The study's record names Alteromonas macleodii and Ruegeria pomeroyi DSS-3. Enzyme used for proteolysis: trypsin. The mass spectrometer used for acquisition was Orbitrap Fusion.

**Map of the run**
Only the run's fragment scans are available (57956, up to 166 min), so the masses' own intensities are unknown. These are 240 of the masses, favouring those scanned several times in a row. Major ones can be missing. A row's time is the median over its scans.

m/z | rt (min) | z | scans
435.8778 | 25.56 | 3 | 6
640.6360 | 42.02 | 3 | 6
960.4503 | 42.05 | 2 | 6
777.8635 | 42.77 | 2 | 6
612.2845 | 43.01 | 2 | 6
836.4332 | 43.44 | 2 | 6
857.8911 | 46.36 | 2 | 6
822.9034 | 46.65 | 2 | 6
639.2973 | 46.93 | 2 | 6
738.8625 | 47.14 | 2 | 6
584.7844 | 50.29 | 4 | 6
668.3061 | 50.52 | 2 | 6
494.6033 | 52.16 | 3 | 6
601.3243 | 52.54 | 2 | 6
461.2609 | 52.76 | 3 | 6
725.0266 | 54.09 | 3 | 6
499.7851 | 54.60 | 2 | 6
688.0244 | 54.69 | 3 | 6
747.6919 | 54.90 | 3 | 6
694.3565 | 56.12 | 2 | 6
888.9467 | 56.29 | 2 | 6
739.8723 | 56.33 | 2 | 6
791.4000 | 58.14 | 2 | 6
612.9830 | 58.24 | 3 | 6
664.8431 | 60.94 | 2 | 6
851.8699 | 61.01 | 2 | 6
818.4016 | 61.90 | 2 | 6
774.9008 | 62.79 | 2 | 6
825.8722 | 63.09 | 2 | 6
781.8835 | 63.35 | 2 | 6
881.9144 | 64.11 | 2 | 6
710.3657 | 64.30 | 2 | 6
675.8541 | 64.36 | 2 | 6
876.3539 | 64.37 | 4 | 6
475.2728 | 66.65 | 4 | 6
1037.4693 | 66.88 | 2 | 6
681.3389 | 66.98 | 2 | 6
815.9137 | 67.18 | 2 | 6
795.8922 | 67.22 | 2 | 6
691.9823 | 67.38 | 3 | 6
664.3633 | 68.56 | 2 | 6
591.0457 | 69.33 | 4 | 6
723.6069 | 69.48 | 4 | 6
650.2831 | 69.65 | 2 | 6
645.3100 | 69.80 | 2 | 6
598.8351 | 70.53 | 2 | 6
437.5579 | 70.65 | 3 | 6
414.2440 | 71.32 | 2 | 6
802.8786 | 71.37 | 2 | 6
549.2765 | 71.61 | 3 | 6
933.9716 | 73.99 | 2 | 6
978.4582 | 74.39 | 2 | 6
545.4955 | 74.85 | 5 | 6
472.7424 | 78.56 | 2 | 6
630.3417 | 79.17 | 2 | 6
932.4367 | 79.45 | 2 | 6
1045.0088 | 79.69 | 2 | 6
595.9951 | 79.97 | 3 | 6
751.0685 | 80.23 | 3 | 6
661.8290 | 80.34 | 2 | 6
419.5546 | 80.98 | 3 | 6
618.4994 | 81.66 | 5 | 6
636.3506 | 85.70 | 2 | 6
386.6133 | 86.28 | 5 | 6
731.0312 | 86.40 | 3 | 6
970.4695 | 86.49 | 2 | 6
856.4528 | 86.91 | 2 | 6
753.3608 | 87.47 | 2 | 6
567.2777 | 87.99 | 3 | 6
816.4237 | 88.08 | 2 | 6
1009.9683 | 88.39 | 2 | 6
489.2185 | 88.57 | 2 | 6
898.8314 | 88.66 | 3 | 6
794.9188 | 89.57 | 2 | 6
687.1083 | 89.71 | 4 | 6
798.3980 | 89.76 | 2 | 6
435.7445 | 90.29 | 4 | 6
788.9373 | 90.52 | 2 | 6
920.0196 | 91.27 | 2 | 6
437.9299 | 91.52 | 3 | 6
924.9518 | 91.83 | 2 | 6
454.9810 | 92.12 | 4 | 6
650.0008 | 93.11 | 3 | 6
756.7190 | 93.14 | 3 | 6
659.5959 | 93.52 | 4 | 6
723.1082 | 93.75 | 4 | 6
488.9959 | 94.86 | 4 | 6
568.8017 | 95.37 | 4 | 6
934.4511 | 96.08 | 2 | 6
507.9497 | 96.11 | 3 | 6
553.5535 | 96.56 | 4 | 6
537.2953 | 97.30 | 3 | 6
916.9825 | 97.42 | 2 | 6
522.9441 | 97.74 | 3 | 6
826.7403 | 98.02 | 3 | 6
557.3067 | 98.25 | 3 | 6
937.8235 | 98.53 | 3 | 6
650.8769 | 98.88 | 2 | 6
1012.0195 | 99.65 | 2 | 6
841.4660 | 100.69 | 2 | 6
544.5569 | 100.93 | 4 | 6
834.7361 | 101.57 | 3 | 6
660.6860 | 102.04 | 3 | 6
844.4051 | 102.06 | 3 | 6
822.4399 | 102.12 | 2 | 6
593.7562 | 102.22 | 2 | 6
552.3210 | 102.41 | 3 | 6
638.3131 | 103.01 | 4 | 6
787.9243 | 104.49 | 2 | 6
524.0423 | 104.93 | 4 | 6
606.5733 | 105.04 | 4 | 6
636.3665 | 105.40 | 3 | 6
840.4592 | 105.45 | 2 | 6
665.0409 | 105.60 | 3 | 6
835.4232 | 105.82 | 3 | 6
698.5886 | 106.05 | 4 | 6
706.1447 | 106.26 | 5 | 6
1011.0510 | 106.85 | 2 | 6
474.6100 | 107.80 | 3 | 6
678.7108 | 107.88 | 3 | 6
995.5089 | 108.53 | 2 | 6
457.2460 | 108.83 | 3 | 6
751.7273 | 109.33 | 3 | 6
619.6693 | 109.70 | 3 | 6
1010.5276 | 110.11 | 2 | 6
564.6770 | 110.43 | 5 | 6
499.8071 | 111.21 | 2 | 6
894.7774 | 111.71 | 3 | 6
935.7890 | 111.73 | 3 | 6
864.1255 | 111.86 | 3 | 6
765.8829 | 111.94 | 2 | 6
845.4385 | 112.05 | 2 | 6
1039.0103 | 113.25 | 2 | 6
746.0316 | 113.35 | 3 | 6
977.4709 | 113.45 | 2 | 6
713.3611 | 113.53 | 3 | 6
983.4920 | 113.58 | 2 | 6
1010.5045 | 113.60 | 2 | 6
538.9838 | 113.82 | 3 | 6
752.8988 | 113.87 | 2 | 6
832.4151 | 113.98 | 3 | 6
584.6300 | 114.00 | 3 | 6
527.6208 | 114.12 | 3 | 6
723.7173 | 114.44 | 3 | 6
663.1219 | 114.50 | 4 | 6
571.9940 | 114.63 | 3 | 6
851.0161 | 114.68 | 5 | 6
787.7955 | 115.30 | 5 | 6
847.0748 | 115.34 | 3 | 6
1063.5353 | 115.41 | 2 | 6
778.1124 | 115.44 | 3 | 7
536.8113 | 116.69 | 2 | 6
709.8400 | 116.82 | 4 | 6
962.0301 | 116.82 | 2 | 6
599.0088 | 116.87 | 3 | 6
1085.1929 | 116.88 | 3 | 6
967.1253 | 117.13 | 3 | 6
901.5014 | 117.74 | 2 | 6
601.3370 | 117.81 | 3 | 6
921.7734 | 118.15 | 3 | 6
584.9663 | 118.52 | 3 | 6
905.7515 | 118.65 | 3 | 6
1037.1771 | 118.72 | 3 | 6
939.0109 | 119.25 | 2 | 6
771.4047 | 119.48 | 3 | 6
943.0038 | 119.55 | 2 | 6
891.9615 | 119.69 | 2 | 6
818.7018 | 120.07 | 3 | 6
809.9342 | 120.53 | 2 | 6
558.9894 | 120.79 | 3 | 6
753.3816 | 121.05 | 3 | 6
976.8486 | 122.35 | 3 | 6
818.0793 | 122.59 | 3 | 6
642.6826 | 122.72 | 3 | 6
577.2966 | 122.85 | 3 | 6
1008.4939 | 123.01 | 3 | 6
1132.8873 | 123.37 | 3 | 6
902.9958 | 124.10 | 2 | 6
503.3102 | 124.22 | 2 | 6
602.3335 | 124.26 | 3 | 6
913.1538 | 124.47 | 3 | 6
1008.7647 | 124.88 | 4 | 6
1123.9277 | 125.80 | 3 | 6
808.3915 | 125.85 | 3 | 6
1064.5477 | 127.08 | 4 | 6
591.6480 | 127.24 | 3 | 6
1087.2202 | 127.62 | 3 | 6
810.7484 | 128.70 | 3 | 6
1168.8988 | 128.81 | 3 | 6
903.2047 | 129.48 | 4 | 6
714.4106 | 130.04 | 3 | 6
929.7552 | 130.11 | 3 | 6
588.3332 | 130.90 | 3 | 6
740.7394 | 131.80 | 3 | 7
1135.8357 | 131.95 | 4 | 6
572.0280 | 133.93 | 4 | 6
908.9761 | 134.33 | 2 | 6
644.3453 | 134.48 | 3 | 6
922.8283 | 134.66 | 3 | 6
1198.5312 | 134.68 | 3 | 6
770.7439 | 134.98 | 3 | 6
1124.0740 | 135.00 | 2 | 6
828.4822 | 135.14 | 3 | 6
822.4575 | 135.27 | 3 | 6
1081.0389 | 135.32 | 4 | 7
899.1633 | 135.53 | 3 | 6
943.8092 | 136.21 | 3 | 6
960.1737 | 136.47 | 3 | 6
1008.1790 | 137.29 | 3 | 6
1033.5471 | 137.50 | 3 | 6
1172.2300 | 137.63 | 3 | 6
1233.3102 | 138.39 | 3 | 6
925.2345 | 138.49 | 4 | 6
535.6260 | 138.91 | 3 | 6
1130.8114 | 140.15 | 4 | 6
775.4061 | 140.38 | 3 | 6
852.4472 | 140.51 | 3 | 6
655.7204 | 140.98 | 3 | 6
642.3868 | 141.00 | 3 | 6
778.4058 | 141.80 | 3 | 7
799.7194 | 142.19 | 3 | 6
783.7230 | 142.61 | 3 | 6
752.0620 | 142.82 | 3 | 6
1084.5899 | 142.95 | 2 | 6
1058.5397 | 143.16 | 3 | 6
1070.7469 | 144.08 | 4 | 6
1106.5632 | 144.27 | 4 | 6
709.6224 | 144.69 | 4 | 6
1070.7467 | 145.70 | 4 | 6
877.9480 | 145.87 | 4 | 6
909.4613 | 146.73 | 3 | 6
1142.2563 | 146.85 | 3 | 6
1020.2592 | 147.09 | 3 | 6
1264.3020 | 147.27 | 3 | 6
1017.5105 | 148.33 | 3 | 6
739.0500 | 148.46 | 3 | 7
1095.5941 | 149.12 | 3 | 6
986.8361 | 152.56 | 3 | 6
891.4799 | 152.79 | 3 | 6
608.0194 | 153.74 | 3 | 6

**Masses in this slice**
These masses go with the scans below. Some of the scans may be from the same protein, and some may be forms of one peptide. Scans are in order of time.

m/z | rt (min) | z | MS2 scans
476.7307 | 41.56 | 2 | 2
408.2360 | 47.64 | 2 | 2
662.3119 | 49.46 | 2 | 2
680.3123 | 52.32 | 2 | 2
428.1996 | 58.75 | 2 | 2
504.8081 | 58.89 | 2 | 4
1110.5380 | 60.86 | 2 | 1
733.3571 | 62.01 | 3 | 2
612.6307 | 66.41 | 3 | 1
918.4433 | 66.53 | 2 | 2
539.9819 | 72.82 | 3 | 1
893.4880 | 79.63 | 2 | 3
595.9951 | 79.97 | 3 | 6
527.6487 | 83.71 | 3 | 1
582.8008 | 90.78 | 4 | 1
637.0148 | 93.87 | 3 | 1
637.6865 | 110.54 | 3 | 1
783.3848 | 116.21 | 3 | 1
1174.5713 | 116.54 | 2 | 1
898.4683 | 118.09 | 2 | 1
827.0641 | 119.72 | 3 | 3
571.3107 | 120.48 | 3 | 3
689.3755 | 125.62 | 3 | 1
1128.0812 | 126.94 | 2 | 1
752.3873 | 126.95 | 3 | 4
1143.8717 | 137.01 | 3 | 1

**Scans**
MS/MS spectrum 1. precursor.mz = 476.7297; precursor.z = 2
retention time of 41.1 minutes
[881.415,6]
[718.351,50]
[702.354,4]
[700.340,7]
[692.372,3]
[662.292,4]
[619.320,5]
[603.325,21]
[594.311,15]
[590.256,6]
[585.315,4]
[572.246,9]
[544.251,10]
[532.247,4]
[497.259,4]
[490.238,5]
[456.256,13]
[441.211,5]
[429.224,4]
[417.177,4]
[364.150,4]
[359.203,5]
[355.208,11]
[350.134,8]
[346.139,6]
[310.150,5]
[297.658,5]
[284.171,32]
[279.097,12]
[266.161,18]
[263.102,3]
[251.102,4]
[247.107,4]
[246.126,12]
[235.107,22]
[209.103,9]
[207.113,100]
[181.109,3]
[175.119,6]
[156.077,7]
Peak assignments:
284.17	y2 +HK
355.21	y3 +A
456.26	y4 +T
603.33	y5 +F
718.35	y6 +D
881.42	y7 +Y
441.21	y7 2+
235.11	b2 +AY
350.13	b3 +D
266.16	y2-H2O
585.32	y5-H2O
700.34	y6-H2O
207.11	a2
181.11	int. AH-CO
209.10	int. AH
251.10	int. YD-CO
263.10	int. DF
279.10	int. YD
310.15	int. TAH
346.14	int. DFT-H2O
364.15	int. DFT
Plausible peptides:
- AYDFTAHK | confident, 99%
Source protein: Probable cytosol aminopeptidase (pepA, Q5LQN5)

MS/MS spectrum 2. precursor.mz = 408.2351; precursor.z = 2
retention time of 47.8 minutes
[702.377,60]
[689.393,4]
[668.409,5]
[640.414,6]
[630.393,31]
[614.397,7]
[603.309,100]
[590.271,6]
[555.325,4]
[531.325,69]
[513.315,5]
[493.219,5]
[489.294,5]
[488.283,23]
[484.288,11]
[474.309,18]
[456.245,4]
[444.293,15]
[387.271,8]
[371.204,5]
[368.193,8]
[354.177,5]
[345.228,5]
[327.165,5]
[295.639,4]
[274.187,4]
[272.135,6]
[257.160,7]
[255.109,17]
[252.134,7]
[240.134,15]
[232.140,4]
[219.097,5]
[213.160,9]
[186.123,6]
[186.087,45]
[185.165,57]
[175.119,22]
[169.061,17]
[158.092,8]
Peak assignments:
219.10	y2 +AE
488.28	y4 +RL
603.31	y5 +D
702.38	y6 +V
213.16	b2 +LV
484.29	b4 +DR
668.41	b6 +LA
185.17	a2
640.41	a6
272.14	int. DR
371.20	int. VDR
Plausible peptides:
- LVDRLAE | confident, 99%
Source protein: Probable cytosol aminopeptidase (pepA, Q5LQN5)

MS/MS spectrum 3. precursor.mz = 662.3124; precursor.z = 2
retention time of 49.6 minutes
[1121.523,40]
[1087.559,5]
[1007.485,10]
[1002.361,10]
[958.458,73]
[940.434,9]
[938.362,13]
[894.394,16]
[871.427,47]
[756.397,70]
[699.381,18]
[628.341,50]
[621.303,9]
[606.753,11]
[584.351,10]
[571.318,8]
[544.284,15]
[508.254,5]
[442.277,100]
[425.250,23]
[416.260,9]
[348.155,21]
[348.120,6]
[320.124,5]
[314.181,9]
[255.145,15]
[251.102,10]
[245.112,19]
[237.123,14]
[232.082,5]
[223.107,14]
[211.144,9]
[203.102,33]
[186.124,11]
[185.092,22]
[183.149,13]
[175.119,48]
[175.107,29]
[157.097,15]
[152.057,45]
Peak assignments:
175.12	y1 +R
442.28	y4 +PGL
571.32	y5 +E
628.34	y6 +G
699.38	y7 +A
756.40	y8 +G
871.43	y9 +D
958.46	y10 +S
1121.52	y11 +Y
203.10	b2 +TT
425.25	y4-NH3
185.09	b2-H2O
348.16	b3-H2O
175.11	a2
223.11	int. YS-CO
251.10	int. YS
Plausible peptides:
- TTYSDGAGEPGLR | confident, 99%
Source protein: aspartate transaminase (SPOA0066, Q5LLG1)

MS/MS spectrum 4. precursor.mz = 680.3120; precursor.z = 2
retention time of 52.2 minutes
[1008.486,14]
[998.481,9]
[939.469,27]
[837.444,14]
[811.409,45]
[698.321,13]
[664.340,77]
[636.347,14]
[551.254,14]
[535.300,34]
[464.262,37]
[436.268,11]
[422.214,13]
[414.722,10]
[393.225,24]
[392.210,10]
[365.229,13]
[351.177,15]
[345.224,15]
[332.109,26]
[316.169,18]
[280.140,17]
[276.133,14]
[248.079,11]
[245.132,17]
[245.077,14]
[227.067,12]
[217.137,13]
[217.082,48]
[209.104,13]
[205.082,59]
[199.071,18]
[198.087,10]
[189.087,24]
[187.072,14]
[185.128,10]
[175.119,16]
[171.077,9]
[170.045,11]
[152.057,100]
Peak assignments:
205.08	y2 +DA
185.13	b2 +IA
393.23	b4 +AH
464.26	b5 +A
535.30	b6 +A
664.34	b7 +E
811.41	b8 +F
939.47	b9 +Q
187.07	y2-H2O
1008.49	b10-H2O
365.23	a4
436.27	a5
636.35	a7
280.14	int. AAH
332.11	int. SED
351.18	int. AAHA
Plausible peptides:
- IAAHAAEFQSEDA | confident, 99%
Source protein: aspartate transaminase (SPOA0066, Q5LLG1)

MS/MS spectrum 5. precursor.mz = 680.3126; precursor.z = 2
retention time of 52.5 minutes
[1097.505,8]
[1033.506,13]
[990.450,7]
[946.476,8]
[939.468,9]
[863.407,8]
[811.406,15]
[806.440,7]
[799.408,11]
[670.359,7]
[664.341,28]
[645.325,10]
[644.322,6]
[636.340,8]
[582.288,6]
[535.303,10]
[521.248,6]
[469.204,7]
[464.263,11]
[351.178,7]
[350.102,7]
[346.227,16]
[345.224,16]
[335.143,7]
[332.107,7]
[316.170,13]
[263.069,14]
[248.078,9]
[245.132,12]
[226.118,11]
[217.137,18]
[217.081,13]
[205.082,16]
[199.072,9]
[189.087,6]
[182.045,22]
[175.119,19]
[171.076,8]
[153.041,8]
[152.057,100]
Same precursor as scan 4 and at about the same time. Shared peaks include scan 4's b5, b6, b7, b8, b9 and y2.
Peak assignments:
205.08	y2 +DA
464.26	b5
535.30	b6 +A
664.34	b7 +E
811.41	b8 +F
939.47	b9 +Q
Plausible peptides:
- IAAHAAEFQSEDA | confident, 99%
Source protein: aspartate transaminase (SPOA0066, Q5LLG1)
Probable co-eluting peptide: DM(+15.99)SFENVM(+15.99)AQR/2 at m/z 680.29, with y1 175.12, b2 263.07, b3 350.10, y4 521.25, y7 863.41, y9 1097.51

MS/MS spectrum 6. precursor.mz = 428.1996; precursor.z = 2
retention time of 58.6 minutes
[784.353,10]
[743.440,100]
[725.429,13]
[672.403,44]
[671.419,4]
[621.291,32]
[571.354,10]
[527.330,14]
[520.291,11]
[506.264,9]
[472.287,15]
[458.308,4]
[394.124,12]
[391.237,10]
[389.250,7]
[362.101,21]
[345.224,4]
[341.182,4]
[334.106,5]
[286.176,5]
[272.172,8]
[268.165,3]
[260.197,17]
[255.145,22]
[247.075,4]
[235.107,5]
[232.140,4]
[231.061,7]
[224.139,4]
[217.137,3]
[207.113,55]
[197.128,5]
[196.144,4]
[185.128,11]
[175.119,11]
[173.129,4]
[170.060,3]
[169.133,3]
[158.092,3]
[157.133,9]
Peak assignments:
260.20	y2 +LK
391.24	y3 +M
506.26	y4 +D
621.29	y5 +D
784.35	y6 +Y
235.11	b2 +AY
207.11	a2
362.10	int. DDM
394.12	int. YDD
Plausible peptides:
- AYDDMLK | confident, 99%
Source protein: Probable cytosol aminopeptidase (pepA, Q5LQN5)

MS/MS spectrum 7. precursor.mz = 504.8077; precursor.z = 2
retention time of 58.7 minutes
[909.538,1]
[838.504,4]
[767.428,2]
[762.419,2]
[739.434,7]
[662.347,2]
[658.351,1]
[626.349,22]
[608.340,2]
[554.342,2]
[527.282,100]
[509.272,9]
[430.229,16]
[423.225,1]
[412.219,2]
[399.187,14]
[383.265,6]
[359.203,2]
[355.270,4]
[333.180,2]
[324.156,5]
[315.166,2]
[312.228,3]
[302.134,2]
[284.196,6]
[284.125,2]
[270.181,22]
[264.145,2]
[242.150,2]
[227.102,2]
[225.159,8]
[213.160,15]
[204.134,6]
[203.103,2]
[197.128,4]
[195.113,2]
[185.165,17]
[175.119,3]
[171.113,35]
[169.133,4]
Peak assignments:
204.13	y2 +GK
333.18	y3 +E
430.23	y4 +P
527.28	y5 +P
264.15	y5 2+
626.35	y6 +V
739.43	y7 +I
838.50	y8 +V
909.54	y9 +A
171.11	b2 +VA
270.18	b3 +V
383.27	b4 +I
315.17	y3-H2O
412.22	y4-H2O
509.27	y5-H2O
608.34	y6-H2O
355.27	a4
169.13	int. VP-CO
185.17	int. VI-CO
195.11	int. PP
197.13	int. VP
213.16	int. VI
227.10	int. PE
284.13	int. PEG
284.20	int. AVI
312.23	int. VIV
324.16	int. PPE
423.23	int. VPPE
Plausible peptides:
- VAVIVPPEGK | confident, 99%
Source protein: Probable cytosol aminopeptidase (pepA, Q5LQN5)

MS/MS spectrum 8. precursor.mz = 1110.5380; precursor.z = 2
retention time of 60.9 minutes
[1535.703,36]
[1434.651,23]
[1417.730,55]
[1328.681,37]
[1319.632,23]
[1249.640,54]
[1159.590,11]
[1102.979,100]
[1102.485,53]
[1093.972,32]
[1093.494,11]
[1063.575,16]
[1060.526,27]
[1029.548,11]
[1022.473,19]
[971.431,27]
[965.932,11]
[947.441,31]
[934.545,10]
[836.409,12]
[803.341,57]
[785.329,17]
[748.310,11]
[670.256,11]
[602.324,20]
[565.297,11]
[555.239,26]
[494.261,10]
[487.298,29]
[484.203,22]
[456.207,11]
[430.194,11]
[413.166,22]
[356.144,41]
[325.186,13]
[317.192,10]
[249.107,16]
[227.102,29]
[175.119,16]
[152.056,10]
Peak assignments: nothing assigned
Plausible peptides: none found

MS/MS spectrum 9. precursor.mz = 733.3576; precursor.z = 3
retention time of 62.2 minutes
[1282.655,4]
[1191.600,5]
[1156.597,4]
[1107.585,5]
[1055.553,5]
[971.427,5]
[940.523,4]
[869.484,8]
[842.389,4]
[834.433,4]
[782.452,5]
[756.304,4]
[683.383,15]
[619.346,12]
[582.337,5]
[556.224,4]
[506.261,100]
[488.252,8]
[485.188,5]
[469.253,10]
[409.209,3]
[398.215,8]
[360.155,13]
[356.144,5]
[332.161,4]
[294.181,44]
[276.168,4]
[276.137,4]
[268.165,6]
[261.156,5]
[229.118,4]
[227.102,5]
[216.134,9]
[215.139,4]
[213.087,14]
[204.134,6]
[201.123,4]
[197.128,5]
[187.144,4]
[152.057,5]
Peak assignments:
261.16	y2 +NK
398.22	y3 +H
469.25	y4 +A
582.34	y5 +I
683.38	y6 +T
782.45	y7 +V
869.48	y8 +S
940.52	y9 +A
1055.55	y10 +D
1156.60	y11 +T
216.13	b2 +SK
842.39	b8
971.43	b9 +E
356.14	int. PEE
485.19	int. PEEE
556.22	int. PEEEA
Plausible peptides:
- SKPEEEAAEATDASVTIAHNK | confident, 99%
Source protein: Probable cytosol aminopeptidase (pepA, Q5LQN5)

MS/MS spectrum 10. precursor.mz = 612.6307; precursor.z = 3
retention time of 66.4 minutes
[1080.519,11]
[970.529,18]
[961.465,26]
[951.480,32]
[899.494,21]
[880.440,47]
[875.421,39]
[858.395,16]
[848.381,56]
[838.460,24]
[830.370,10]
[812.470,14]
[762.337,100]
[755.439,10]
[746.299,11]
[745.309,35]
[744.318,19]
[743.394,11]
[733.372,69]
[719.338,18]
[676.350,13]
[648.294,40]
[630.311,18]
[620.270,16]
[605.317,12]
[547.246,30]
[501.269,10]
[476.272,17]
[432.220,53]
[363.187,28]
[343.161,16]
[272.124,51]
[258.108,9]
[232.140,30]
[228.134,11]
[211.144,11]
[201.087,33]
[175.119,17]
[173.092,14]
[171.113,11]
Peak assignments:
175.12	y1 +R
232.14	y2 +G
432.22	y4 +AE
547.25	y5 +D
648.29	y6 +T
762.34	y7 +N
875.42	y8 +I
620.27	b6
719.34	b7 +V
848.38	b8 +E
961.47	b9 +I
745.31	y7-NH3
858.40	y8-NH3
830.37	b8-H2O
173.09	int. AE-CO
201.09	int. AE
228.13	int. IN
258.11	int. AEG
Plausible peptides:
- SMKGDTVEIINTDAEGR | confident, 99%
Source protein: Probable cytosol aminopeptidase (pepA, Q5LQN5)
Probable co-eluting peptide: AAEAFGAELSEK/2 at m/z 611.80, with b3 272.12, b4 343.16, y3 363.19, y4 476.27, y5 605.32, y6 676.35, y7 733.37, y8 880.44, y9 951.48, y10 1080.52

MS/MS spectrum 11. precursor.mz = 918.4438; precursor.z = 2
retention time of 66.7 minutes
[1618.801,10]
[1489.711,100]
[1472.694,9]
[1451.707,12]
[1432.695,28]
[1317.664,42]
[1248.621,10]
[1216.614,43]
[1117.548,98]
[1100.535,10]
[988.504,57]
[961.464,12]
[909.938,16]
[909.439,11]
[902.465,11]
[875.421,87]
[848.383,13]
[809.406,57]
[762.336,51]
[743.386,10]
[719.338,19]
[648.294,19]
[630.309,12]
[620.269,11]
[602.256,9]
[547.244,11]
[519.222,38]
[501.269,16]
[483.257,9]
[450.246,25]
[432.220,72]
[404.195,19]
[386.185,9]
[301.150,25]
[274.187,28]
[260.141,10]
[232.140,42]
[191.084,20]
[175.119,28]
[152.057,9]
Same neutral mass as scan 10, at another charge and at about the same time. Shared peaks include scan 10's b9, y1, y2, y4, y5, y6, y7 and y8.
Peak assignments:
175.12	y1 +R
232.14	y2 +G
432.22	y4 +AE
547.24	y5 +D
648.29	y6 +T
762.34	y7 +N
875.42	y8 +I
988.50	y9 +I
1117.55	y10 +E
1216.61	y11 +V
1317.66	y12 +T
1432.70	y13 +D
1489.71	y14 +G
809.41	y15 2+ +K
404.20	b4
519.22	b5 +D
620.27	b6 +T
719.34	b7 +V
848.38	b8 +E
961.46	b9 +I
1472.69	y14-NH3
386.19	b4-H2O
602.26	b6-H2O
191.08	a2
909.44	parent-H2O 2+
909.94	parent-NH3 2+
260.14	int. MK
301.15	int. KGD
Plausible peptides:
- SMKGDTVEIINTDAEGR | confident, 99%
Source protein: Probable cytosol aminopeptidase (pepA, Q5LQN5)

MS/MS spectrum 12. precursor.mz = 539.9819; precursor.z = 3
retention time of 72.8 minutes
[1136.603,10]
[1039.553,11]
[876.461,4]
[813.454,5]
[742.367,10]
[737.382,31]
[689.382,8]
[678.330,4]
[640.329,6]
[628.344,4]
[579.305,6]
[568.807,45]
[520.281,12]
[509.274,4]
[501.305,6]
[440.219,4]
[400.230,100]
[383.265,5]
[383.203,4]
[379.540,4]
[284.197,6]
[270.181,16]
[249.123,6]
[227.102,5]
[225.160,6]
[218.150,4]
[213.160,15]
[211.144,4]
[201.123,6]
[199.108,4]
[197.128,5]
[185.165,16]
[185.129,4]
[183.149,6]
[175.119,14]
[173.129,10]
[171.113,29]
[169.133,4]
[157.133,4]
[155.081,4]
Compared with scan 7, this peptide measures about 609.32 Da heavier. Recurring here: that scan's b2, b3 and b4. Shifted by that mass, divided by the ion's charge: scan 7's y2 to 813.45 (y8 here), y4 to 1039.55 (y10 here), y5 to 1136.60 (y11 here), y5 2+ to 568.81 (y11 2+ here).
Peak assignments:
175.12	y1 +R
400.23	y4 +PGA
628.34	y6 +LD
813.45	y8 +GK
1039.55	y10 +PE
520.28	y10 2+
1136.60	y11 +P
568.81	y11 2+
171.11	b2 +VA
270.18	b3 +V
383.27	b4 +I
383.20	y4-NH3
155.08	int. PG
169.13	int. VP-CO
185.17	int. VI-CO
197.13	int. VP
199.11	int. PE-CO
213.16	int. VI
227.10	int. PE
284.20	int. AVI
509.27	int. PPEGK
640.33	int. PEGKLD
Plausible peptides:
- VAVIVPPEGKLDPGAR | confident, 99%
Source protein: Probable cytosol aminopeptidase (pepA, Q5LQN5)

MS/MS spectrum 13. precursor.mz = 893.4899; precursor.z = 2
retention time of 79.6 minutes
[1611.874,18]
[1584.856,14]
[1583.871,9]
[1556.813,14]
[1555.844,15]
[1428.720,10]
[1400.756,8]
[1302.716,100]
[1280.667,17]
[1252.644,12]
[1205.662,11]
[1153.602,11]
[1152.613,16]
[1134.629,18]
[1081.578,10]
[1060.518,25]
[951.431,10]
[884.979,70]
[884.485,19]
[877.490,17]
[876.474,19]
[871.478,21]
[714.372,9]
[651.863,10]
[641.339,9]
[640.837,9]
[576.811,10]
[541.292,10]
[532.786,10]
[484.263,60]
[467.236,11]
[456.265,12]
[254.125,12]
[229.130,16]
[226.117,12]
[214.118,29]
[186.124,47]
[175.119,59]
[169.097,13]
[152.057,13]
Peak assignments:
175.12	y1 +R
877.49	y8
1134.63	y11 +GSI
1205.66	y12 +A
1302.72	y13 +P
651.86	y13 2+
214.12	b2 +NV
484.26	b5 +GGR
1081.58	b12
541.29	b12 2+
1152.61	b13 +A
576.81	b13 2+
1280.67	b14 +Q
640.84	b14 2+
714.37	b15 2+ +F
1611.87	b17 +LA
229.13	y2-NH3
1555.84	y16-NH3
467.24	b5-NH3
186.12	a2
456.27	a5
1583.87	a17
884.49	parent-H2O 2+
884.98	parent-NH3 2+
169.10	int. PA
226.12	int. PAG
641.34	b14 2+ 13C
Plausible peptides:
- NVGGRPAGSITAAQFLAR | confident, 99%
Source protein: Probable cytosol aminopeptidase (pepA, Q5LQN5)

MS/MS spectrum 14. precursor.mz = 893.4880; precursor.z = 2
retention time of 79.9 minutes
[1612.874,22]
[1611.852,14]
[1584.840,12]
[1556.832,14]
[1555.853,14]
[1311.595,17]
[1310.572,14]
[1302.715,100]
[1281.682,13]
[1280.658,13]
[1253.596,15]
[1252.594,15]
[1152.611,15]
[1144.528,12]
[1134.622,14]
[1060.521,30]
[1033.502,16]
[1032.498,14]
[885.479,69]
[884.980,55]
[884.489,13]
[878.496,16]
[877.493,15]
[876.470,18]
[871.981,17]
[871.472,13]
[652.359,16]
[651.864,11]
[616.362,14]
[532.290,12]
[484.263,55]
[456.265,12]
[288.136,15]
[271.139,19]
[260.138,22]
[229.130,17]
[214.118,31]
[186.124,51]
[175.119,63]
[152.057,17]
The same precursor as scan 13 and at about the same time. The peaks in common include that scan's b13, b14, b17, y1, y8, y11, y13 and y13 2+.
Peak assignments:
175.12	y1 +R
877.49	y8
1134.62	y11 +GSI
1302.72	y13 +PA
651.86	y13 2+
214.12	b2 +NV
271.14	b3 +G
484.26	b5 +GR
652.36	b7 +PA
1152.61	b13
1280.66	b14 +Q
1611.85	b17 +FLA
229.13	y2-NH3
1555.85	y16-NH3
532.29	b12-H2O 2+
186.12	a2
456.27	a5
884.49	parent-H2O 2+
884.98	parent-NH3 2+
878.50	y8 13C
885.48	parent-NH3 2+ 13C
Plausible peptides:
- NVGGRPAGSITAAQFLAR | fairly confident, 90%
Source protein: Probable cytosol aminopeptidase (pepA, Q5LQN5)

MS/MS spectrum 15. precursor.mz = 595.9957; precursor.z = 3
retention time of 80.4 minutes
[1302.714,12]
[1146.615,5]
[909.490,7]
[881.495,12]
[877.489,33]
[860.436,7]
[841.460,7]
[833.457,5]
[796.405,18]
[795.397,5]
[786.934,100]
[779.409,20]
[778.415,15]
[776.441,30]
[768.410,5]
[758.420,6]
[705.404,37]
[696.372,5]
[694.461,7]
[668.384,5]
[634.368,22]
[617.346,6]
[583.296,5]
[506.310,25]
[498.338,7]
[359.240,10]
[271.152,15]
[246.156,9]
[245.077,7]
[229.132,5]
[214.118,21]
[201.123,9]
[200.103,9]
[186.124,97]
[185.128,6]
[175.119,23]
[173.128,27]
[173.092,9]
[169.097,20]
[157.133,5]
Same neutral mass as scan 13, at another charge. Recurring here: scan 13's b2, y1, y8 and y13.
Peak assignments:
175.12	y1 +R
246.16	y2 +A
359.24	y3 +L
506.31	y4 +F
634.37	y5 +Q
705.40	y6 +A
776.44	y7 +A
877.49	y8 +T
1302.71	y13
758.42	y15 2+ +GR
786.93	y16 2+ +G
214.12	b2 +NV
796.41	b9
909.49	b10 +I
229.13	y2-NH3
617.35	y5-NH3
778.42	y16-NH3 2+
186.12	a2
768.41	a9
881.50	a10
157.13	int. LA-CO
169.10	int. PA
173.09	int. TA
173.13	int. SI-CO
185.13	int. LA
200.10	int. AQ
201.12	int. SI
271.15	int. GGR
Plausible peptides:
- NVGGRPAGSITAAQFLAR | confident, 99%
Source protein: Probable cytosol aminopeptidase (pepA, Q5LQN5)

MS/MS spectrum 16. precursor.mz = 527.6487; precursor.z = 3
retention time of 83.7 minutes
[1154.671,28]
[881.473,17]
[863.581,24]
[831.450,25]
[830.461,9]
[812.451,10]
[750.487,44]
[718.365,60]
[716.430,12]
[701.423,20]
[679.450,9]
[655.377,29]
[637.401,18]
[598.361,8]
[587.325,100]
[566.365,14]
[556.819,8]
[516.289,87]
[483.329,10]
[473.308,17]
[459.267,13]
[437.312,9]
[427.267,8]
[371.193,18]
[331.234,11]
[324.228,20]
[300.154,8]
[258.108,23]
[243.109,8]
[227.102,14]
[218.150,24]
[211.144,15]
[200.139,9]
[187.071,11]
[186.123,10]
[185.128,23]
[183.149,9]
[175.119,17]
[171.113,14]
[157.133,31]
Peak assignments:
175.12	y1 +R
459.27	y4 +GQV
516.29	y5 +G
587.33	y6 +A
718.37	y7 +M
831.45	y8 +L
1154.67	y11 +PLL
185.13	b2 +LA
427.27	b5 +GGK
637.40	b7 +PL
750.49	b8 +L
157.13	a2
183.15	int. PL-CO
186.12	int. GK
211.14	int. PL
243.11	int. GGQ
324.23	int. PLL
437.31	int. PLLL
Plausible peptides:
- LAGGKPLLLMAGGQVR | confident, 99%
Source protein: Probable cytosol aminopeptidase (pepA, Q5LQN5)
Probable co-eluting peptide: KLGLADGPELDAAIAK/3 at m/z 527.97, with y2 218.15, y3 331.23, y5 473.31, b5 483.33, b7 655.38, y7 701.42, y8 830.46, b9 881.47

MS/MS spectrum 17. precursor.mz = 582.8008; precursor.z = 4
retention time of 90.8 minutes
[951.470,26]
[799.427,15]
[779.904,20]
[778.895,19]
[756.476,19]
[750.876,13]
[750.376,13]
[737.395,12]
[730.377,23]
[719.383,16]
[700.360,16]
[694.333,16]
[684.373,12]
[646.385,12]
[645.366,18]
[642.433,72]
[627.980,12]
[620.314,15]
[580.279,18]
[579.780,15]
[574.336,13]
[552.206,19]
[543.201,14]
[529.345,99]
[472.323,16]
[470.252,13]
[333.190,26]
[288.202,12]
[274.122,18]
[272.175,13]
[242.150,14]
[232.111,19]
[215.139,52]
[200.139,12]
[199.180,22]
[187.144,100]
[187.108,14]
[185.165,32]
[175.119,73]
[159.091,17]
Peak assignments:
333.19	y2 +WK
470.25	y3 +H
700.36	y5 +VM
799.43	y6 +V
750.38	y13 2+
778.90	y14 2+ +G
215.14	b2 +TL
187.14	a2
159.09	W immonium
750.88	y13 2+ 13C
Plausible peptides:
- TLLC(+57.02)VGQGSDSPSKVVVMHWK | fairly confident, 90%
Source protein: Probable cytosol aminopeptidase (pepA, Q5LQN5)

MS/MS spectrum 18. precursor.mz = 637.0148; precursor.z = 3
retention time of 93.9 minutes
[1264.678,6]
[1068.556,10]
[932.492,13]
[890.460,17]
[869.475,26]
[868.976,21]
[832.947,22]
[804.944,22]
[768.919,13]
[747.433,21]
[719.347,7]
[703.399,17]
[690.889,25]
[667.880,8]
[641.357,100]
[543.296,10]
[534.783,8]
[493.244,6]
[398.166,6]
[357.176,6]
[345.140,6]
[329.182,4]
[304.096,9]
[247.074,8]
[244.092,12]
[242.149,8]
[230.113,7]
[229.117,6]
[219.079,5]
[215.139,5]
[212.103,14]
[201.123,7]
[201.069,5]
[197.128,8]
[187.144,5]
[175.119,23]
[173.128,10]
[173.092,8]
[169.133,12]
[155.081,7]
Peak assignments:
175.12	y1 +R
719.35	y6
543.30	y9 2+ +PLR
641.36	y11 2+ +PV
690.89	y12 2+ +V
747.43	y13 2+ +L
804.94	y14 2+ +D
868.98	y16 2+ +GA
173.09	b2 +AT
230.11	b3 +G
1068.56	y9-NH3
534.78	y9-NH3 2+
1264.68	y11-NH3
155.08	b2-H2O
212.10	b3-H2O
398.17	b5-H2O
169.13	int. VP-CO
197.13	int. VP
201.12	int. DL-CO
229.12	int. DL
244.09	int. EN
345.14	int. TGAD
357.18	int. GADL
869.48	y16 2+ 13C
Plausible peptides:
- ATGADLVPVPLRPENGFR | confident, 99%
Source protein: aspartate transaminase (SPOA0066, Q5LLG1)

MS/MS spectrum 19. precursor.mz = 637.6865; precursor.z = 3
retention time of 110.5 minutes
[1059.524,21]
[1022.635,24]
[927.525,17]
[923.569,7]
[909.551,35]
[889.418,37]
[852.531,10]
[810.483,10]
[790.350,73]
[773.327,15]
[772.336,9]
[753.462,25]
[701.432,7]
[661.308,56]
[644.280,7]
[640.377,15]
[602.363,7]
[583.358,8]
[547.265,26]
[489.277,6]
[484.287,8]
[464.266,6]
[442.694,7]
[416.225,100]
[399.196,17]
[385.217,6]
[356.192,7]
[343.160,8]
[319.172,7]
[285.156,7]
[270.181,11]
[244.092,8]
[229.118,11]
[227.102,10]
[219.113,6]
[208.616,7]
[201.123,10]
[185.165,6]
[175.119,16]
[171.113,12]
Peak assignments:
175.12	y1 +R
319.17	y3 +SG
416.23	y4 +P
208.62	y4 2+
547.27	y5 +M
661.31	y6 +N
790.35	y7 +E
889.42	y8 +V
1059.52	y10 +GL
385.22	b4
484.29	b5 +V
583.36	b6 +V
640.38	b7 +G
753.46	b8 +L
852.53	b9 +V
909.55	b10 +G
1022.64	b11 +L
399.20	y4-NH3
644.28	y6-NH3
772.34	y7-H2O
773.33	y7-NH3
201.12	int. VE-CO
229.12	int. VE
244.09	int. EN
270.18	int. VGL
285.16	int. ANV
343.16	int. VEN
Plausible peptides:
- AKANVVGLVGLVENMPSGR | confident, 99%
Source protein: Probable cytosol aminopeptidase (pepA, Q5LQN5)
Probable co-eluting peptide: AVISALAEAGVPEVIVTNR/3 at m/z 637.03, with b2 171.11, y4 489.28, y5 602.36, y6 701.43, y8 927.53

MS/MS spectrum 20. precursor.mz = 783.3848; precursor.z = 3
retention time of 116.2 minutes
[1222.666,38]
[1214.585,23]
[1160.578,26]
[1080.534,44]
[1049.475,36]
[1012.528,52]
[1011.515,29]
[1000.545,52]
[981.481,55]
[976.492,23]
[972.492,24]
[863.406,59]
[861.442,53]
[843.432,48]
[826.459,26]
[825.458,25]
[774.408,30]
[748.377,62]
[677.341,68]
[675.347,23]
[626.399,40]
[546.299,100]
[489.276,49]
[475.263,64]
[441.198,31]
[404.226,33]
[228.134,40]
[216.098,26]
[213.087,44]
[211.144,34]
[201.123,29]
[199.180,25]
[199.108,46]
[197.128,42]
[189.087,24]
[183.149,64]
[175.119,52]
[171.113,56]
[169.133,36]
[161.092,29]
Peak assignments:
175.12	y1 +R
404.23	y4 +ATG
475.26	y5 +A
546.30	y6 +A
677.34	y7 +M
748.38	y8 +A
863.41	y9 +D
976.49	y10 +L
981.48	y18 2+
1080.53	y20 2+ +PT
189.09	b2 +TS
1160.58	b10
161.09	a2
171.11	int. PT-CO
183.15	int. PI-CO
199.11	int. PT
211.14	int. PI
213.09	int. PD
441.20	int. PDLD
Plausible peptides:
- TSPTPIRFEMPDLDAMAAATGR | confident, 99%
Source protein: Probable cytosol aminopeptidase (pepA, Q5LQN5)

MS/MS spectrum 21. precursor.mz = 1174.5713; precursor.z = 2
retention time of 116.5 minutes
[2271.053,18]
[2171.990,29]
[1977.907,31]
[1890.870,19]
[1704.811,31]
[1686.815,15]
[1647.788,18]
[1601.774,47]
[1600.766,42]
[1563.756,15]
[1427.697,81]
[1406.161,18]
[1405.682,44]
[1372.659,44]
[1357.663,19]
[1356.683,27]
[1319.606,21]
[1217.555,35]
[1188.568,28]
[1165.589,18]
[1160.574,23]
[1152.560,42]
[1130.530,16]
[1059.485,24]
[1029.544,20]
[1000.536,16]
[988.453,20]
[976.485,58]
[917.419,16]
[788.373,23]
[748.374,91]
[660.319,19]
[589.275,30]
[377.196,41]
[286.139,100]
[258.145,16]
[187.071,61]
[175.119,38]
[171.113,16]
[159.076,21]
Same neutral mass as scan 20, at another charge and at about the same time. The peaks in common include that scan's b10, y1, y8 and y10.
Peak assignments:
175.12	y1 +R
748.37	y8
976.49	y10 +LD
1188.57	y12 +PD
1319.61	y13 +M
286.14	b3 +TSP
1029.54	b9
1160.57	b10 +M
1372.66	b12 +PD
1600.77	b14 +LD
258.15	a3
159.08	int. TG
187.07	int. DA
1601.77	b14 13C
Plausible peptides:
- TSPTPIRFEMPDLDAMAAATGR | fairly confident, 90%
Source protein: Probable cytosol aminopeptidase (pepA, Q5LQN5)

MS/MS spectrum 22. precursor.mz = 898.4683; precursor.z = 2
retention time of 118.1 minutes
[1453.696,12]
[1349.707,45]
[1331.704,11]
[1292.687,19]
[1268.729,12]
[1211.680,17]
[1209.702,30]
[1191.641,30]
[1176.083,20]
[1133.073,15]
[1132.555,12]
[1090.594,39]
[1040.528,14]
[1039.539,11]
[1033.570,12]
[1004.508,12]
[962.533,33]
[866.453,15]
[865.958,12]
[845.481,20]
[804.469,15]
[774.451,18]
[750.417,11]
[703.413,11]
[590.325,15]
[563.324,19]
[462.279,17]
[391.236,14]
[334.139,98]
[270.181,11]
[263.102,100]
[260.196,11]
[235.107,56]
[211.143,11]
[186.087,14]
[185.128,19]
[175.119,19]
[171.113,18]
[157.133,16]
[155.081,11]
Peak assignments:
260.20	y2 +LK
391.24	y3 +M
462.28	y4 +A
563.32	y5 +T
804.47	y8 +GAL
962.53	y10 +GT
1033.57	y11 +A
1090.59	y12 +G
1191.64	y13 +T
1292.69	y14 +T
1349.71	y15 +G
263.10	b2 +DF
334.14	b3 +A
1331.70	y15-H2O
235.11	a2
157.13	int. AL-CO
171.11	int. LG
185.13	int. AL
186.09	int. GAG
Plausible peptides:
- DFALGTTGAGTGALTAMLK | confident, 99%
Source protein: Peptidase, T4 family (SPO0129, Q5LWS1)

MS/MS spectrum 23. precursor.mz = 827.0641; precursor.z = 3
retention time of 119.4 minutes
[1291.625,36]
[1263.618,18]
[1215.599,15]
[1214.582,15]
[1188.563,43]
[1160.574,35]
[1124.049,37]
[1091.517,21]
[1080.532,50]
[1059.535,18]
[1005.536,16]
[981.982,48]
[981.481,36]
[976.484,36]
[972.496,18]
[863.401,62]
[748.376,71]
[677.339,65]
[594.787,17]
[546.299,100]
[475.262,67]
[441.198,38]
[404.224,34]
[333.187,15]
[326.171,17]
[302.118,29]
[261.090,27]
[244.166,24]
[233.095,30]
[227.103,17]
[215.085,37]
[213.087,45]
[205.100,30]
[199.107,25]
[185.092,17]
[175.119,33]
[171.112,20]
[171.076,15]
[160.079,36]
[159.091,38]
Relative to scan 20, this peptide measures about 131.04 Da heavier. Shared peaks include scan 20's y5, y6, y7, y8, y9, y10, y18 2+ and y20 2+. Moved by the same mass: that scan's b10 to 1291.63 (b11 here).
Peak assignments:
175.12	y1 +R
333.19	y3 +TG
404.22	y4 +A
475.26	y5 +A
546.30	y6 +A
677.34	y7 +M
748.38	y8 +A
863.40	y9 +D
976.48	y10 +L
1091.52	y11 +D
1188.56	y12 +P
594.79	y12 2+
981.48	y18 2+
1080.53	y20 2+ +PT
1124.05	y21 2+ +S
233.10	b2 +MT
1160.57	b10
1291.63	b11 +M
215.09	b2-H2O
302.12	b3-H2O
205.10	a2
1263.62	a11
171.11	int. PT-CO
185.09	int. SP
199.11	int. PT
213.09	int. PD
261.09	int. EM
326.17	int. PDL
441.20	int. PDLD
981.98	y18 2+ 13C
Plausible peptides:
- MTSPTPIRFEMPDLDAMAAATGR | confident, 99%
Source protein: Probable cytosol aminopeptidase (pepA, Q5LQN5)

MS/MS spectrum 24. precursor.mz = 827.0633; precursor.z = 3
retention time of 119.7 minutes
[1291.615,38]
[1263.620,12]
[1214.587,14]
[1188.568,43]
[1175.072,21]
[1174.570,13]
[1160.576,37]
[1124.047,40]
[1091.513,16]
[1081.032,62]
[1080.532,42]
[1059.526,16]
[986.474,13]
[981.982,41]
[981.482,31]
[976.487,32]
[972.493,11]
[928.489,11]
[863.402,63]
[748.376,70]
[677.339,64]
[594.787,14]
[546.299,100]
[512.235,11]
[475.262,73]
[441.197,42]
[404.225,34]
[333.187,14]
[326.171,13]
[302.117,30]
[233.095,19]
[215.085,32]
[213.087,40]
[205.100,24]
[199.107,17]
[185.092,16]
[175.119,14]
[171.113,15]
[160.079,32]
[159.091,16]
The same precursor as scan 23 and at about the same time. The peaks in common include scan 23's y9, y10, y11, y12, y12 2+, y18 2+, y20 2+ and y21 2+.
Peak assignments:
175.12	y1 +R
333.19	y3 +TG
404.23	y4 +A
475.26	y5 +A
546.30	y6 +A
677.34	y7 +M
748.38	y8 +A
863.40	y9 +D
976.49	y10 +L
1091.51	y11 +D
1188.57	y12 +P
594.79	y12 2+
981.48	y18 2+
1080.53	y20 2+ +PT
1124.05	y21 2+ +S
1174.57	y22 2+ +T
233.10	b2 +MT
1160.58	b10
1291.62	b11 +M
215.09	b2-H2O
302.12	b3-H2O
205.10	a2
1263.62	a11
171.11	int. PT-CO
185.09	int. SP
199.11	int. PT
213.09	int. PD
326.17	int. PDL
441.20	int. PDLD
512.24	int. PDLDA
981.98	y18 2+ 13C
1081.03	y20 2+ 13C
1175.07	y22 2+ 13C
Plausible peptides:
- MTSPTPIRFEMPDLDAMAAATGR | confident, 99%
Source protein: Probable cytosol aminopeptidase (pepA, Q5LQN5)

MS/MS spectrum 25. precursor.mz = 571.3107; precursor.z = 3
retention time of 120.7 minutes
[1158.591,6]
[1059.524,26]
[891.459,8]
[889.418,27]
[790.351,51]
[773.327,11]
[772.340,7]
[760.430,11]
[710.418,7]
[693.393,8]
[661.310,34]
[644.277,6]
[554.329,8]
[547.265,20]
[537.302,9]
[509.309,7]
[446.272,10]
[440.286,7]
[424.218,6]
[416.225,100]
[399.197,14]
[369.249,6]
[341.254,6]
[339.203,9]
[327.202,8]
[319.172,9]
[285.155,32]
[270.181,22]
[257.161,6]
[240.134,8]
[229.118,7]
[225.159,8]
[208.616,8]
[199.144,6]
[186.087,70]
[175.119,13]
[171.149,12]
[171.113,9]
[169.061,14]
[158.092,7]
Compared with scan 19, the neutral mass is about 199.13 Da lighter. The peaks in common include scan 19's y3, y4, y4 2+, y5, y6, y7, y8 and y10. Moved by the same mass: scan 19's b4 to 186.09 (b2 here), b5 to 285.16 (b3 here), b8 to 554.33 (b6 here), b10 to 710.42 (b8 here).
Peak assignments:
175.12	y1 +R
319.17	y3 +SG
416.23	y4 +P
208.62	y4 2+
547.27	y5 +M
661.31	y6 +N
790.35	y7 +E
889.42	y8 +V
1059.52	y10 +GL
1158.59	y11 +V
186.09	b2 +AN
285.16	b3 +V
554.33	b6 +VGL
710.42	b8 +VG
399.20	y4-NH3
644.28	y6-NH3
772.34	y7-H2O
773.33	y7-NH3
169.06	b2-NH3
424.22	b5-NH3
537.30	b6-NH3
693.39	b8-NH3
158.09	a2
257.16	a3
171.11	int. GL
171.15	int. VV-CO
199.14	int. VV
229.12	int. VE
270.18	int. VGL
327.20	int. GLVG
369.25	int. VVGL
Plausible peptides:
- ANVVGLVGLVENMPSGR | confident, 99%
Source protein: Probable cytosol aminopeptidase (pepA, Q5LQN5)

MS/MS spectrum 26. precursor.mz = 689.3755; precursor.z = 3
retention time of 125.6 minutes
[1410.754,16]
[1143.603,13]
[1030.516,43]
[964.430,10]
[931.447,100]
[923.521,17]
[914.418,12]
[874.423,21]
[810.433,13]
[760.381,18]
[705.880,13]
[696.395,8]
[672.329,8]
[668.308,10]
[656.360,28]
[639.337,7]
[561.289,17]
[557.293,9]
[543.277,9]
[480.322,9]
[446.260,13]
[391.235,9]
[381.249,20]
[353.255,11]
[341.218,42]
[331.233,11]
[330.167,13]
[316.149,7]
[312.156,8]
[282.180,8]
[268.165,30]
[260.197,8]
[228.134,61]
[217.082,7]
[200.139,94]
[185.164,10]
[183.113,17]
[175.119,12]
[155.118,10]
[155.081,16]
Peak assignments:
260.20	y2 +LK
331.23	y3 +A
446.26	y4 +D
561.29	y5 +D
760.38	y7 +AQ
874.42	y8 +N
931.45	y9 +G
1030.52	y10 +V
1143.60	y11 +L
1410.75	y14 +PGL
705.88	y14 2+
228.13	b2 +NL
341.22	b3 +I
557.29	b5 +TD
656.36	b6 +V
810.43	b8 +PG
923.52	b9 +L
543.28	y5-H2O
914.42	y9-NH3
639.34	b6-NH3
200.14	a2
155.08	int. PG
217.08	int. TD
268.17	int. PGL
312.16	int. DVP
316.15	int. TDV
330.17	int. ITD
381.25	int. PGLL
Plausible peptides:
- NLITDVPGLLVGNAQDDALK | confident, 99%
Source protein: Peptidase, T4 family (SPO0129, Q5LWS1)

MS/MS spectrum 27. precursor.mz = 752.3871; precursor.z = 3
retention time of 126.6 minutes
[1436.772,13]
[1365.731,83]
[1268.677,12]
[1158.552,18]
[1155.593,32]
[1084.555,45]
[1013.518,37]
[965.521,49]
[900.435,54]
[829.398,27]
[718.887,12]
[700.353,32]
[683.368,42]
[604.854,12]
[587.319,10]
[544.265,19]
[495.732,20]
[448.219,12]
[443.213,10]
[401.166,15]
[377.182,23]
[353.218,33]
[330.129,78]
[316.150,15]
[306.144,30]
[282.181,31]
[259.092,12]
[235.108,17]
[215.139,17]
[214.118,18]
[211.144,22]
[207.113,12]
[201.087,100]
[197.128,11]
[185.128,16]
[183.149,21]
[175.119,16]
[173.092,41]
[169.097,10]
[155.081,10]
Peak assignments:
175.12	y1 +R
544.27	y4 +HMT
700.35	y6 +GV
829.40	y7 +E
900.44	y8 +A
1013.52	y9 +L
1084.56	y10 +A
1155.59	y11 +A
1268.68	y12 +L
1365.73	y13 +P
683.37	y13 2+
1436.77	y14 +A
718.89	y14 2+
201.09	b2 +AE
330.13	b3 +E
443.21	b4 +I
173.09	a2
169.10	int. AP
183.15	int. PL-CO
185.13	int. IA
207.11	int. AY-CO
211.14	int. PL
214.12	int. AAA
235.11	int. AY
259.09	int. EE
282.18	int. APL
306.14	int. AAY
353.22	int. APLA
377.18	int. AAAY
Plausible peptides:
- AEEIAAAYAPLAALAEGVHMTR | confident, 99%
Source protein: Probable cytosol aminopeptidase (pepA, Q5LQN5)

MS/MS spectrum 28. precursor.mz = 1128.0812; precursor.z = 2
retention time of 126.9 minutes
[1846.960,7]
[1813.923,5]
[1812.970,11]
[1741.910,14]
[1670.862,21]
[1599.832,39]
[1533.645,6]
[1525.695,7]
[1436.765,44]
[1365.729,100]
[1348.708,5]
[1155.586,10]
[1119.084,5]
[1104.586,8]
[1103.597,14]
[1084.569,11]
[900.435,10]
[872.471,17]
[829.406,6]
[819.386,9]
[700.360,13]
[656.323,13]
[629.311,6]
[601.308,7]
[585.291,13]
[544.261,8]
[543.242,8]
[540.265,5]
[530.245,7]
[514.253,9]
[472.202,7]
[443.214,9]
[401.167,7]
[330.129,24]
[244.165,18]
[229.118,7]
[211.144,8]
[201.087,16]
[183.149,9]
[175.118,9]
Same neutral mass as scan 27, at another charge and at about the same time. Recurring here: scan 27's y4, y6, y7, y8, y10, y11, y13 and y14.
Peak assignments:
175.12	y1 +R
544.26	y4 +HMT
700.36	y6 +GV
829.41	y7 +E
900.44	y8 +A
1084.57	y10 +AL
1155.59	y11 +A
1365.73	y13 +PL
1436.77	y14 +A
1599.83	y15 +Y
1670.86	y16 +A
1741.91	y17 +A
1812.97	y18 +A
201.09	b2 +AE
330.13	b3 +E
443.21	b4 +I
514.25	b5 +A
585.29	b6 +A
656.32	b7 +A
819.39	b8 +Y
1348.71	y13-NH3
1119.08	parent-H2O 2+
183.15	int. PL-CO
211.14	int. PL
Plausible peptides:
- AEEIAAAYAPLAALAEGVHMTR | confident, 99%
Source protein: Probable cytosol aminopeptidase (pepA, Q5LQN5)

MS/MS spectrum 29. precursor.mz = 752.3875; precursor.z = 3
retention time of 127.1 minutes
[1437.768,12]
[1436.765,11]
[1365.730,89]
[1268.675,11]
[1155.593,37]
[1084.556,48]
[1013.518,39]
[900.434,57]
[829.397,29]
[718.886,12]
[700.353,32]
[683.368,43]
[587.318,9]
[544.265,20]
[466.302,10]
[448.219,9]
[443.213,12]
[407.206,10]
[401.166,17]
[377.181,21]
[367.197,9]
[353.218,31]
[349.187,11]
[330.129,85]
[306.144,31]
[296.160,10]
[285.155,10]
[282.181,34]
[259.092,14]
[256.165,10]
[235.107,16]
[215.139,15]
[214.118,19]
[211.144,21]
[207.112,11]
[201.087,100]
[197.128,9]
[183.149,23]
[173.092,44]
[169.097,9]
Same precursor as scan 27. Recurring here: scan 27's y9, y10, y11, y12, y13, y13 2+, y14 and y14 2+.
Peak assignments:
407.21	y3 +MTR
544.27	y4 +H
700.35	y6 +GV
829.40	y7 +E
900.43	y8 +A
1013.52	y9 +L
1084.56	y10 +A
1155.59	y11 +A
1268.68	y12 +L
1365.73	y13 +P
683.37	y13 2+
1436.77	y14 +A
718.89	y14 2+
201.09	b2 +AE
330.13	b3 +E
443.21	b4 +I
173.09	a2
169.10	int. AP
183.15	int. PL-CO
207.11	int. AY-CO
211.14	int. PL
214.12	int. AAA
235.11	int. AY
256.17	int. IAA
259.09	int. EE
282.18	int. APL
306.14	int. AAY
353.22	int. APLA
377.18	int. AAAY
466.30	int. PLAAL
1437.77	y14 13C
Plausible peptides:
- AEEIAAAYAPLAALAEGVHMTR | confident, 99%
Source protein: Probable cytosol aminopeptidase (pepA, Q5LQN5)

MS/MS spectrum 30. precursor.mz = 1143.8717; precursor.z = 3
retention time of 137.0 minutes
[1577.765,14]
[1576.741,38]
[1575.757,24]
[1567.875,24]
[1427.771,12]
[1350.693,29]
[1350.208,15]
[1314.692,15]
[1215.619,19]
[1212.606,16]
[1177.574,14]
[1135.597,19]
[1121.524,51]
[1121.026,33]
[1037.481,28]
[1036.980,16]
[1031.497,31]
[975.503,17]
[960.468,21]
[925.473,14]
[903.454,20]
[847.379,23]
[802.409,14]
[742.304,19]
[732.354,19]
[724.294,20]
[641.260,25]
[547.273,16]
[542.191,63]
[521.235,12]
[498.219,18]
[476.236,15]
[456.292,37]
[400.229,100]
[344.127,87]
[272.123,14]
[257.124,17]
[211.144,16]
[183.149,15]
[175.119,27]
Peak assignments:
175.12	y1 +R
975.50	y11
Plausible peptides:
- GVVFDTGGISLKPAAGMEDMTMDMGGAGVVAGTMR | tentative, 60%
Source protein: Probable cytosol aminopeptidase (pepA, Q5LQN5), if the peptide is right
Probable co-eluting peptide: TYQQPLATPANWQTGQDVIVALALDNAAAEEK/3 at m/z 1142.91, with y4 476.24, b4 521.24, y5 547.27, y7 732.35, b7 802.41, y8 847.38, b8 903.45, y9 960.47, y10 1031.50, y12 1215.62, y13 1314.69, y14 1427.77

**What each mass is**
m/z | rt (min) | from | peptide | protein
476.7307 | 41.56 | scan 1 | AYDFTAHK | pepA
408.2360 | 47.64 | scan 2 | LVDRLAE | pepA
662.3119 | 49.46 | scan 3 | TTYSDGAGEPGLR | aspartate transaminase (Q5LLG1)
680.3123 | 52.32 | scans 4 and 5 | IAAHAAEFQSEDA | aspartate transaminase (Q5LLG1)
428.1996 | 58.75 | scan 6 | AYDDMLK | pepA
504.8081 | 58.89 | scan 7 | VAVIVPPEGK | pepA
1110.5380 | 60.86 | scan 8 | no label | -
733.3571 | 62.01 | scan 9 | SKPEEEAAEATDASVTIAHNK | pepA
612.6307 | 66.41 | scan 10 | SMKGDTVEIINTDAEGR | pepA
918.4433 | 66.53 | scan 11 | SMKGDTVEIINTDAEGR | pepA
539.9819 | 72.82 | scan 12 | VAVIVPPEGKLDPGAR | pepA
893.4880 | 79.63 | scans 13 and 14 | NVGGRPAGSITAAQFLAR | pepA
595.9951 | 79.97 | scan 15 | NVGGRPAGSITAAQFLAR | pepA
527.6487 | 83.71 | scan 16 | LAGGKPLLLMAGGQVR | pepA
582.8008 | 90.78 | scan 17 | TLLC(+57.02)VGQGSDSPSKVVVMHWK | pepA
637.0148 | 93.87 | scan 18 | ATGADLVPVPLRPENGFR | aspartate transaminase (Q5LLG1)
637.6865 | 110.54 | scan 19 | AKANVVGLVGLVENMPSGR | pepA
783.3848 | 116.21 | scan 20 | TSPTPIRFEMPDLDAMAAATGR | pepA
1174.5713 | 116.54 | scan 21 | TSPTPIRFEMPDLDAMAAATGR | pepA
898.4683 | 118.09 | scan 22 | DFALGTTGAGTGALTAMLK | Peptidase, T4 family (Q5LWS1)
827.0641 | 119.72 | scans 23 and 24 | MTSPTPIRFEMPDLDAMAAATGR | pepA
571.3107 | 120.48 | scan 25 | ANVVGLVGLVENMPSGR | pepA
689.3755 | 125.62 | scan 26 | NLITDVPGLLVGNAQDDALK | Peptidase, T4 family (Q5LWS1)
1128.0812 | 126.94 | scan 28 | AEEIAAAYAPLAALAEGVHMTR | pepA
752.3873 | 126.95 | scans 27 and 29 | AEEIAAAYAPLAALAEGVHMTR | pepA
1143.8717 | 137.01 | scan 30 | GVVFDTGGISLKPAAGMEDMTMDMGGAGVVAGTMR (uncertain) | pepA, if the peptide is right

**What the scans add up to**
- Scans 1, 2, 6, 7, 9, 10, 11, 12, 13, 14, 15, 16, 17, 19, 20, 21, 23, 24, 25, 27, 28 and 29: 15 peptides of Probable cytosol aminopeptidase (pepA, Q5LQN5). These scans cover residues 1-39, 104-119, 131-181, 225-245, 301-319, 329-345, 415-421, 429-446 and 487-493 of its 493 residues. Scan 30 may belong here too.
- Scans 3, 4, 5 and 18: 3 peptides of aspartate transaminase (SPOA0066, Q5LLG1). These scans cover residues 63-75, 135-152 and 383-395 of its 395 residues.
- Scans 22 and 26: 2 peptides of Peptidase, T4 family (SPO0129, Q5LWS1). These scans cover residues 7-26 and 141-159 of its 335 residues.